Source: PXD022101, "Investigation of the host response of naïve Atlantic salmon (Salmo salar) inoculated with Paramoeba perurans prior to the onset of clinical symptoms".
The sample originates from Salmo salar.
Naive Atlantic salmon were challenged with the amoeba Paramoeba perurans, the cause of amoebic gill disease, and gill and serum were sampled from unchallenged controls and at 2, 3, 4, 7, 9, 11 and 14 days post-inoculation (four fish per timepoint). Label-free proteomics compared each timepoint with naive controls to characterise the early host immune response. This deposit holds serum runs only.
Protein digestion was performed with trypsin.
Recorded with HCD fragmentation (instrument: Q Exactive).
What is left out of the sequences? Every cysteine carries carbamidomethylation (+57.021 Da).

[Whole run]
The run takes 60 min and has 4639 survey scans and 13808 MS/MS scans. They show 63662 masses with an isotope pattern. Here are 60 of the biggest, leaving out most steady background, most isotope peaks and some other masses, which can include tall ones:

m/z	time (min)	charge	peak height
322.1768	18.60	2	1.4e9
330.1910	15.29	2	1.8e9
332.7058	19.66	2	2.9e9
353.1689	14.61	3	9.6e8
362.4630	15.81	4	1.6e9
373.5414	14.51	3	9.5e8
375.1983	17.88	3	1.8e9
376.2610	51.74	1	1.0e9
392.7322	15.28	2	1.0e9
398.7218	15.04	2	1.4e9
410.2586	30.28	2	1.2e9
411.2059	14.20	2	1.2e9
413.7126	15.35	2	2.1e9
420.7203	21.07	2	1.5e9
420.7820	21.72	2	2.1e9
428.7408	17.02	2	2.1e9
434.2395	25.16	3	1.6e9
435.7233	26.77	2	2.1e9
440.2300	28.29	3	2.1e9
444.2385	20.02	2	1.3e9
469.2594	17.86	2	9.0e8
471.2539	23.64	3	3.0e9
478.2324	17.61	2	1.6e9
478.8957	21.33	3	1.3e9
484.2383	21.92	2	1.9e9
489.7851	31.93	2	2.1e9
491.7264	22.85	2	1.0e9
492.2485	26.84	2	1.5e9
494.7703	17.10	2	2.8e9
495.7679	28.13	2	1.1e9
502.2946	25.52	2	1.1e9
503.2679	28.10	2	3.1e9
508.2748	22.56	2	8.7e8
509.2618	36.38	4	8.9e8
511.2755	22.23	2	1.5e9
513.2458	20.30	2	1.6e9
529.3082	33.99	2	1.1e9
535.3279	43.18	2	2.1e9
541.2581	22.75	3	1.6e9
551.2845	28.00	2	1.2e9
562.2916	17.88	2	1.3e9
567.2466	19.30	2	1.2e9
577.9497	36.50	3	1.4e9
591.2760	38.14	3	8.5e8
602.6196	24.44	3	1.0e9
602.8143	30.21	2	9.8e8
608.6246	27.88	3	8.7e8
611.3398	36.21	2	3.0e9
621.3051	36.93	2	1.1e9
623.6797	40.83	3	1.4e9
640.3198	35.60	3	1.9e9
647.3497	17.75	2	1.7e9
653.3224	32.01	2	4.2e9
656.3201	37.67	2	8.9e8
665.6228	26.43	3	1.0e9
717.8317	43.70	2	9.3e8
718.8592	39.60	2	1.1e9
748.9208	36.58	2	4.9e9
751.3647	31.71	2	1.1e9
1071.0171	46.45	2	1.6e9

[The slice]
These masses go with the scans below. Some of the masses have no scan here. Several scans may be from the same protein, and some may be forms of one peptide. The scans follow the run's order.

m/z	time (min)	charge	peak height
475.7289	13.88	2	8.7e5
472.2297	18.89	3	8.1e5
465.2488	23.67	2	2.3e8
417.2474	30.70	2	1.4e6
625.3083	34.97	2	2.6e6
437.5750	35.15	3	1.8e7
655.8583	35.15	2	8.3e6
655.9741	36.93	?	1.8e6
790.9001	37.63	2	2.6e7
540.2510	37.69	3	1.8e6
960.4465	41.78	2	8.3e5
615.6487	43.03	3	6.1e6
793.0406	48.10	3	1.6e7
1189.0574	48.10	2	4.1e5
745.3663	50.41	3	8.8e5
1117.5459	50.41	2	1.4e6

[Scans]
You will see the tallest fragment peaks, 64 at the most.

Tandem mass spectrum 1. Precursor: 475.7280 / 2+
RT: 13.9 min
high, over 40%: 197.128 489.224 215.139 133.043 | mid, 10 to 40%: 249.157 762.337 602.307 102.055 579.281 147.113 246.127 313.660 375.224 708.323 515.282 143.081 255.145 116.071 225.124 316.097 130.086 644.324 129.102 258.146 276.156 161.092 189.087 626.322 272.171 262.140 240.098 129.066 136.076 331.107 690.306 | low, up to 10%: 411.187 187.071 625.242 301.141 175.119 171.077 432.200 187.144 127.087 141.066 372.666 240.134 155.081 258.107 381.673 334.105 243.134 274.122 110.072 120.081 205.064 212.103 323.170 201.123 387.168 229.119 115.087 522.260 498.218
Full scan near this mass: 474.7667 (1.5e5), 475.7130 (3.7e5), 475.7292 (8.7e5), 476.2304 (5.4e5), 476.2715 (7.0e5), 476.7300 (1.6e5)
Match: ELEGM[Oxidation]VEK - very high
Fragment matches:
a1 102.055
y1-H2O 129.102
y1-NH3 130.086
y1 147.113
a2 215.139
b2-H2O 225.124
b2 243.134
y2-H2O 258.146
y2 276.156
int. EGM[Oxidation]-H2O 316.097
int. EGM[Oxidation] 334.105
y3 375.224
b4-H2O 411.187
y5-CH4SO 515.282
y4 522.260
y5 579.281
y6-CH4SO 644.324
y6-H2O 690.306
y6 708.323

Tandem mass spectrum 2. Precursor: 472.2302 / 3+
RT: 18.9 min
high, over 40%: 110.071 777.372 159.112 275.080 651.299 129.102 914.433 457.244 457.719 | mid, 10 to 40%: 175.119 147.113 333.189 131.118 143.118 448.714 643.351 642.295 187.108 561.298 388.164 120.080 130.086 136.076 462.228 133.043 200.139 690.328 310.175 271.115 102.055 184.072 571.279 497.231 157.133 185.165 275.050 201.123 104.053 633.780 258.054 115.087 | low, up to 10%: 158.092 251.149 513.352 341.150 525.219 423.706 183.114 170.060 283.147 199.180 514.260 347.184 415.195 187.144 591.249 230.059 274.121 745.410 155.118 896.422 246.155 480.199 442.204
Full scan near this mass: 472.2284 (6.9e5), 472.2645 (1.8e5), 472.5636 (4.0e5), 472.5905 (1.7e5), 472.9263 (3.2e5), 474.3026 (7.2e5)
Match: ICNLHSEVESAR - very high
Fragment matches:
immonium E 102.055
immonium H 110.071
immonium C(cam) 133.043
y1-NH3 158.092
y1 175.119
y2 246.155
int. LH 251.149
b2 274.121
int. CN 275.080
y3 333.189
b3 388.164
y8-H2O²⁺ 448.714
y8²⁺ 457.719
y4 462.228
y9²⁺ 514.260
int. CNLH 525.219
y5 561.298
y10²⁺ 571.279
y11-H2O²⁺ 642.295
y11²⁺ 651.299
y6 690.328
y7 777.372
y8-H2O 896.422
y8 914.433

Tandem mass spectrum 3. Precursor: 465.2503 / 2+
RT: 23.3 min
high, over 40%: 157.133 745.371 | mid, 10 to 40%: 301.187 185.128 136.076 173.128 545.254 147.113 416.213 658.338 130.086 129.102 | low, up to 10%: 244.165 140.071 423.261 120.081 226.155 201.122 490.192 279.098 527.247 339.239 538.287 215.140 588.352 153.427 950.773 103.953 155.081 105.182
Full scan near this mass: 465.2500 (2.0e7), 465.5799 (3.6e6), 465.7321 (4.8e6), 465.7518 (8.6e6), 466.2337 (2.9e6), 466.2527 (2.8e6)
Match: ALSLEDGPK - very high
Fragment matches:
y1-H2O 129.102
y1-NH3 130.086
y1 147.113
int. GP 155.081
a2 157.133
int. LS-CO 173.128
b2 185.128
int. LS 201.122
y2-H2O 226.155
y2 244.165
y3 301.187
y4 416.213
y5-H2O 527.247
y5 545.254
y6 658.338
y7 745.371

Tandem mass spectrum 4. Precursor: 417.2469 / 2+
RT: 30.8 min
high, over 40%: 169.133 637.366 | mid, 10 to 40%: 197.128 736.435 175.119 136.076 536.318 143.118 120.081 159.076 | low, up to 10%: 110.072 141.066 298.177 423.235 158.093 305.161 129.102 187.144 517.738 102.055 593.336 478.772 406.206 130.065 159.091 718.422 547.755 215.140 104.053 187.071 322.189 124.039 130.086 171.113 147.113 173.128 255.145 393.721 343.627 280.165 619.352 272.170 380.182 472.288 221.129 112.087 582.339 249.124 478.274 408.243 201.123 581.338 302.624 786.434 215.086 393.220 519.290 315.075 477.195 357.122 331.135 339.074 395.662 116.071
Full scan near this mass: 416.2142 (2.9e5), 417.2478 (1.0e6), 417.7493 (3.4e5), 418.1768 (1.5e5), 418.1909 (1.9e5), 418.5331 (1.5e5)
Match: PVTLTFR - very high
Fragment matches:
immonium R-NH3 112.087
immonium F 120.081
y1-NH3 158.093
a2 169.133
int. VT-CO 173.128
y1 175.119
int. TL-CO 187.144
b2 197.128
int. VT 201.123
int. TL 215.140
int. TF-CO 221.129
int. TF 249.124
b3-H2O 280.165
b3 298.177
y2-NH3 305.161
y2 322.189
y3-NH3 406.206
precursor-H2O²⁺ 408.243
y3 423.235
y4-NH3 519.290
y4 536.318
y5-H2O 619.352
y5 637.366
y6-H2O 718.422
y6 736.435

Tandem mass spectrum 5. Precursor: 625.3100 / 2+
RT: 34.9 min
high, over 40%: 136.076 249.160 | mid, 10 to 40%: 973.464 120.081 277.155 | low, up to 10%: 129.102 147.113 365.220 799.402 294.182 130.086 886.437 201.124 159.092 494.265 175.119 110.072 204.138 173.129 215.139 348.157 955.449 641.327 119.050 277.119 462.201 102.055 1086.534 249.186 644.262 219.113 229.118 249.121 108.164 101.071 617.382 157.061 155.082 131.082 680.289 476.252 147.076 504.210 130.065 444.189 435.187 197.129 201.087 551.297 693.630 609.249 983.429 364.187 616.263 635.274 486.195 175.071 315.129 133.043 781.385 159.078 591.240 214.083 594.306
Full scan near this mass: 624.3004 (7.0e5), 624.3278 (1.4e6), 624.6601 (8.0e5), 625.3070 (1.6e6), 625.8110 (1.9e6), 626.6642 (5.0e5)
Match: YISSGTFEAFK - very high
Fragment matches:
immonium E 102.055
immonium F 120.081
y1-H2O 129.102
y1-NH3 130.086
int. GT-CO 131.082
immonium Y 136.076
int. SS-CO 147.076
y1 147.113
int. SS-H2O 157.061
int. GT 159.078
int. IS-CO 173.129
int. SS 175.071
int. EA 201.087
int. IS 201.124
int. AF 219.113
a2 249.160
int. FE 277.119
b2 277.155
y2 294.182
int. FEA 348.157
b3 364.187
y3 365.220
int. GTFE 435.187
y4-H2O 476.252
y4 494.265
y5 641.327
y7-H2O 781.385
y7 799.402
y8 886.437
y9-H2O 955.449
y9 973.464

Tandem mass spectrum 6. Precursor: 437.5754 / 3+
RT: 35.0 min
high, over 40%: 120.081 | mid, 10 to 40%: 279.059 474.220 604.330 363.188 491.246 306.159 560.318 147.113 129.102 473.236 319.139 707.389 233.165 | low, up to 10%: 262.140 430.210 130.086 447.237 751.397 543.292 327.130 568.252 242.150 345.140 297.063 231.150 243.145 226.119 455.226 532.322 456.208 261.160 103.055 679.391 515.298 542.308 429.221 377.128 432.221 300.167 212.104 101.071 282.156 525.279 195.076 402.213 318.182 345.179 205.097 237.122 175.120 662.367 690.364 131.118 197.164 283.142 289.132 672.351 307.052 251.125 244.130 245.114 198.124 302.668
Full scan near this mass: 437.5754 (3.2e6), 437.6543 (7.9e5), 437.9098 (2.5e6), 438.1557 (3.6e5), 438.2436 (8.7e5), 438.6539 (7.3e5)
Match: KNGFLFIQTDK - very high
Fragment matches:
immonium Q 101.071
immonium F 120.081
y1-H2O 129.102
y1-NH3 130.086
y1 147.113
int. GF 205.097
b2-NH3 226.119
int. FL-CO 233.165
y4-H2O²⁺ 237.122
int. IQ 242.150
b2 243.145
y2-H2O 244.130
y2-NH3 245.114
int. FL 261.160
y2 262.140
b3-H2O 282.156
b3-NH3 283.142
b3 300.167
y5²⁺ 302.668
int. GFL 318.182
int. NGF 319.139
int. QTD-H2O 327.130
int. QTD 345.140
y3-H2O 345.179
y3 363.188
b4-H2O 429.221
b4-NH3 430.210
int. NGFL 432.221
b4 447.237
y4-H2O 473.236
y4-NH3 474.220
y4 491.246
a5 532.322
b5-H2O 542.308
b5-NH3 543.292
b5 560.318
y5 604.330
a6 679.391
b6-NH3 690.364
b6 707.389
y6 751.397

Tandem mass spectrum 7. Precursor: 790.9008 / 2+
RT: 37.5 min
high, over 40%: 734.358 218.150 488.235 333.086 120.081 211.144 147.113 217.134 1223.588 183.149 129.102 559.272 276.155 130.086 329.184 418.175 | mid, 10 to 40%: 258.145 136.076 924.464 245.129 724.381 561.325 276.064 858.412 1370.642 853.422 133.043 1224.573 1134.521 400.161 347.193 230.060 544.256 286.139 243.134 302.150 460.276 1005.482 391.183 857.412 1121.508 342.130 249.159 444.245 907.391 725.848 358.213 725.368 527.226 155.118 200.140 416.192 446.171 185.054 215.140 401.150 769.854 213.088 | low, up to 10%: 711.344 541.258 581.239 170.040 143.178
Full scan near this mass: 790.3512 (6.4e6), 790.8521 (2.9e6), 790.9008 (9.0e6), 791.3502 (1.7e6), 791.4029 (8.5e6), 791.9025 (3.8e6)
Match: LPFGNQAEYTLEAK - very high
Fragment matches:
immonium F 120.081
y1-H2O 129.102
y1-NH3 130.086
immonium Y 136.076
y1 147.113
a2 183.149
y2-H2O 200.140
b2 211.144
int. TL 215.140
int. PF-CO 217.134
y2 218.150
int. LE 243.134
int. PF 245.129
int. PFG 302.150
y3-H2O 329.184
y3 347.193
b3 358.213
int. PFGN 416.192
y4 460.276
y5 561.325
b7-NH3 711.344
y6 724.381
y13-H2O²⁺ 725.368
y13-NH3²⁺ 725.848
y13²⁺ 734.358
y7 853.422
b8 857.412
y8 924.464
b10 1121.508
y11 1223.588
y12 1370.642
Likely also present: CDGIEFDAIAPDEK (2+), giving b2 276.064, y2 276.155, b3 333.086, y3 391.183, b4 446.171, y4 488.235, y5 559.272, y9 1005.482

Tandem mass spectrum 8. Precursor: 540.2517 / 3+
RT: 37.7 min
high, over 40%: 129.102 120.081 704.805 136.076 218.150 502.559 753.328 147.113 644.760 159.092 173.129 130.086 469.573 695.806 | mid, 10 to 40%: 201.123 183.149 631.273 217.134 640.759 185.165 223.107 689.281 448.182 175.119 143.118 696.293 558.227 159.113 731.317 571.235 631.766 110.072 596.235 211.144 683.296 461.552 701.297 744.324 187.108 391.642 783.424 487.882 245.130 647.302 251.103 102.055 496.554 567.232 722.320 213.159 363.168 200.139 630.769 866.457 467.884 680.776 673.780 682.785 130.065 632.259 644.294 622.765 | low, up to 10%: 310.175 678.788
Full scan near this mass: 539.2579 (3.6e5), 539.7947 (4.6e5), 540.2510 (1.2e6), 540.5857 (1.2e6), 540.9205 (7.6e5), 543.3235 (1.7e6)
Match: LPFGNQAEYTLEAK plus a calcium ion in place of two protons (+37.947 Da), site not determined - low
Fragment matches:
immonium E 102.055
immonium F 120.081
y1-H2O 129.102
y1-NH3 130.086
immonium Y 136.076
y1 147.113
a2 183.149
y2-H2O 200.139
y2-NH3 201.123
b2 211.144
y2 218.150
y13³⁺ 502.559
y11-NH3²⁺ 622.765
y11²⁺ 631.273
y12-H2O²⁺ 695.806
y12-NH3²⁺ 696.293
y12²⁺ 704.805
y13-H2O²⁺ 744.324
y13²⁺ 753.328

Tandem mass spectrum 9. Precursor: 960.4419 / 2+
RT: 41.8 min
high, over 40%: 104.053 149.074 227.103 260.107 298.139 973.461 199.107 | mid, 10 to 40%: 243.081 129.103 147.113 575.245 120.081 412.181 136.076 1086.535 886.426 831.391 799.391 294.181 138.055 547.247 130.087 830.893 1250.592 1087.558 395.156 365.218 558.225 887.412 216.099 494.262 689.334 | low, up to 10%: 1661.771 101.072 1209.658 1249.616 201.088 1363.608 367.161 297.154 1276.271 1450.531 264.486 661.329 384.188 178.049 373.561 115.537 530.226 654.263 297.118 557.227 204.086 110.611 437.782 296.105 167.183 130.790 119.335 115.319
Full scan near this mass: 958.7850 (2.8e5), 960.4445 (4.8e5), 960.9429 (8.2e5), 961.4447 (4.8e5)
Compared with scan 5, this peptide measures about 670.26 Da heavier. Recurring here: scan 5's y1, y2, y3, y4, y7, y8 and y9.
Match: MQPEANYISSGTFEAFK - very high
Fragment matches:
immonium Q 101.072
immonium M 104.053
immonium F 120.081
y1-H2O 129.103
y1-NH3 130.087
immonium Y 136.076
y1 147.113
int. PE-CO 199.107
int. EA 201.088
int. PE 227.103
b2-NH3 243.081
b2 260.107
y2 294.181
int. PEA 298.139
y3 365.218
int. PEAN 412.181
y4 494.262
int. PEANY 575.245
b6-NH3 654.263
y7 799.391
y15²⁺ 830.893
y15²⁺ 13C 831.391
y8 886.426
y9 973.461
y10 1086.535
y11 1249.616

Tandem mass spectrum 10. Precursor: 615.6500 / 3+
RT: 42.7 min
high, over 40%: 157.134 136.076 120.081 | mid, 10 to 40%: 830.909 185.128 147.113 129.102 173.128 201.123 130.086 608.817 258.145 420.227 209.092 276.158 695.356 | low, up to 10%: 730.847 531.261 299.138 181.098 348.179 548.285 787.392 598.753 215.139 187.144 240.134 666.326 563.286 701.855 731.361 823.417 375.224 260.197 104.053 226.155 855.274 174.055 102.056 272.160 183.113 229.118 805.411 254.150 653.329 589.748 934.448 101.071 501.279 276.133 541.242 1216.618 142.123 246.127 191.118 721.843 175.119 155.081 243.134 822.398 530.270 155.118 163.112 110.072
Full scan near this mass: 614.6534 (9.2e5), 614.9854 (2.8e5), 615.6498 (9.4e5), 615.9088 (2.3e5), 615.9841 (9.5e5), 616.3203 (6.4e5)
Against scan 3, this peptide measures about 915.44 Da heavier. Recurring here: that scan's b2 and y1. Moved by the same mass: scan 3's y3 to 1216.618 (y11 here).
Match: ALSLEDGPKELEGMVEK - very high
Fragment matches:
immonium E 102.056
immonium M 104.053
y1-H2O 129.102
y1-NH3 130.086
y1 147.113
int. GP 155.081
a2 157.134
int. LS-CO 173.128
int. LS-H2O 183.113
b2 185.128
int. LS 201.123
int. LE-CO 215.139
int. PK 226.155
int. VE 229.118
int. LE 243.134
b3-H2O 254.150
y2-H2O 258.145
b3 272.160
y2 276.158
y3 375.224
y5 563.286
y11²⁺ 608.817
y12²⁺ 666.326
y13-H2O²⁺ 721.843
y13²⁺ 730.847
y14²⁺ 787.392
y7 805.411
y15-NH3²⁺ 822.398
y15²⁺ 830.909
y8 934.448
y11 1216.618

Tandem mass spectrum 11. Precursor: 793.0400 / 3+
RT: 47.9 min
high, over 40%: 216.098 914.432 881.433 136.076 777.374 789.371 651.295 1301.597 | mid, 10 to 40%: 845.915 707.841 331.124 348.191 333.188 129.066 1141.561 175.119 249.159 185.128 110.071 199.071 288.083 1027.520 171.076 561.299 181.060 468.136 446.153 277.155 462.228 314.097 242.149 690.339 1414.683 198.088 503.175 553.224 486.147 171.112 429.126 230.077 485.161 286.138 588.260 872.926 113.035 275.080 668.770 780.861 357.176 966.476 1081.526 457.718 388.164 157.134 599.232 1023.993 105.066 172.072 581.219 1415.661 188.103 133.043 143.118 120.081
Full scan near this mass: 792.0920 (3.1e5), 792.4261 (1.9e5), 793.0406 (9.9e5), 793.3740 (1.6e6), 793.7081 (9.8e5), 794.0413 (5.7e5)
Against scan 2, the neutral mass is about 962.43 Da heavier. Recurring here: that scan's y3, y4, y5, y6, y7, y8, y8²⁺ and y11²⁺.
Match: TNDDGIALYICNLHSEVESAR - very high
Fragment matches:
immonium H 110.071
immonium C(cam) 133.043
immonium Y 136.076
int. GI-CO 143.118
int. IA-CO 157.134
int. GI 171.112
y1 175.119
int. IA 185.128
a2 188.103
b2-H2O 198.088
b2-NH3 199.071
b2 216.098
int. ND 230.077
int. GIA 242.149
int. LY-CO 249.159
int. CN 275.080
int. LY 277.155
int. DGI 286.138
int. DDG 288.083
b3-NH3 314.097
b3 331.124
y3 333.188
int. ALY 348.191
int. DGIA 357.176
int. ICN 388.164
b4-NH3 429.126
b4 446.153
y8²⁺ 457.718
y4 462.228
b5-H2O 485.161
b5-NH3 486.147
b5 503.175
y5 561.299
b6-NH3 599.232
y11²⁺ 651.295
y6 690.339
y12²⁺ 707.841
y7 777.374
y13-NH3²⁺ 780.861
y13²⁺ 789.371
y14²⁺ 845.915
y15-NH3²⁺ 872.926
y15²⁺ 881.433
y8 914.432
y17²⁺ 966.476
y18²⁺ 1023.993
y9 1027.520
y19²⁺ 1081.526
y10 1141.561
y11 1301.597
y12 1414.683

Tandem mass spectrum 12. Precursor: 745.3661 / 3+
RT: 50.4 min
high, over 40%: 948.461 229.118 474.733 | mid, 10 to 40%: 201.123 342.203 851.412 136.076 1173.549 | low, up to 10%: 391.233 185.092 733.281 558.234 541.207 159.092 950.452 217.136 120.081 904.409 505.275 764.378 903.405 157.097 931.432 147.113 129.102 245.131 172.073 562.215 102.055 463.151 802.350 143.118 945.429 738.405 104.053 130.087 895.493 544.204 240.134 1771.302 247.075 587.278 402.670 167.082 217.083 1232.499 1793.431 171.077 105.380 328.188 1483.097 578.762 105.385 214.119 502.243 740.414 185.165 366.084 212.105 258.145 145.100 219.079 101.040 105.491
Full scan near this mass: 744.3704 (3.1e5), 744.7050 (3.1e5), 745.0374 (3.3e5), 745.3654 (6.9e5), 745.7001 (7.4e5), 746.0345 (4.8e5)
Match: VEIVDMTDVNGIPSMQNPFK - very high
Fragment matches:
immonium E 102.055
immonium M 104.053
immonium F 120.081
y1-H2O 129.102
y1-NH3 130.087
y1 147.113
int. PS-CO 157.097
int. PS-H2O 167.082
int. NG 172.073
int. PS 185.092
a2 201.123
int. NP 212.105
int. VN 214.119
int. TD 217.083
int. SM 219.079
b2 229.118
int. DM 247.075
int. IVD 328.188
b3 342.203
y3 391.233
int. DMTD 463.151
y8²⁺ 474.733
y4 505.275
int. PSMQN 558.234
y6 764.378
y7 851.412
b8 903.405
b8 13C 904.409
y8-NH3 931.432
y8 948.461
b11 1173.549

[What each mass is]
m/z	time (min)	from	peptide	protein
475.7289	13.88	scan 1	ELEGM[Oxidation]VEK	Complement C5 isoform X1 (A0A1S3PRG9)
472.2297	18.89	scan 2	ICNLHSEVESAR	Complement C5 isoform X1 (A0A1S3PRG9)
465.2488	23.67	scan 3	ALSLEDGPK	Complement C5 isoform X1 (A0A1S3PRG9)
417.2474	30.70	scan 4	PVTLTFR	Complement C5 isoform X1 (A0A1S3PRG9)
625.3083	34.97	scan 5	YISSGTFEAFK	Complement C5 isoform X1 (A0A1S3PRG9)
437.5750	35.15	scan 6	KNGFLFIQTDK	Complement C5 isoform X1 (A0A1S3PRG9)
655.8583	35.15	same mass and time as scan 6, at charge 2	KNGFLFIQTDK	Complement C5 isoform X1 (A0A1S3PRG9)
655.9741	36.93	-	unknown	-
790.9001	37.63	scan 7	LPFGNQAEYTLEAK	Complement C5 isoform X1 (A0A1S3PRG9)
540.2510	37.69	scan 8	LPFGNQAEYTLEAK with a calcium ion in place of two protons (+37.947 Da) (unlocalised) (only a guess)	Complement C5 isoform X1 (A0A1S3PRG9), if the peptide is right
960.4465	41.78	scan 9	MQPEANYISSGTFEAFK	Complement C5 isoform X1 (A0A1S3PRG9)
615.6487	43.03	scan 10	ALSLEDGPKELEGMVEK	Complement C5 isoform X1 (A0A1S3PRG9)
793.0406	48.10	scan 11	TNDDGIALYICNLHSEVESAR	Complement C5 isoform X1 (A0A1S3PRG9)
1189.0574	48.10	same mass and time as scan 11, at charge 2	TNDDGIALYICNLHSEVESAR	Complement C5 isoform X1 (A0A1S3PRG9)
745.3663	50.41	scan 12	VEIVDMTDVNGIPSMQNPFK	Complement C5 isoform X1 (A0A1S3PRG9)
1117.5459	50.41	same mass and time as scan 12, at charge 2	VEIVDMTDVNGIPSMQNPFK	Complement C5 isoform X1 (A0A1S3PRG9)

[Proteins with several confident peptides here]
- Scans 1, 2, 3, 4, 5, 6, 7, 9, 10, 11 and 12: 11 peptides of Complement C5 isoform X1 (c5, A0A1S3PRG9). These scans cover residues 121-131, 157-163, 170-189, 231-247, 303-319, 416-436 and 446-459 of its 1692 residues. Scan 8 may belong here too.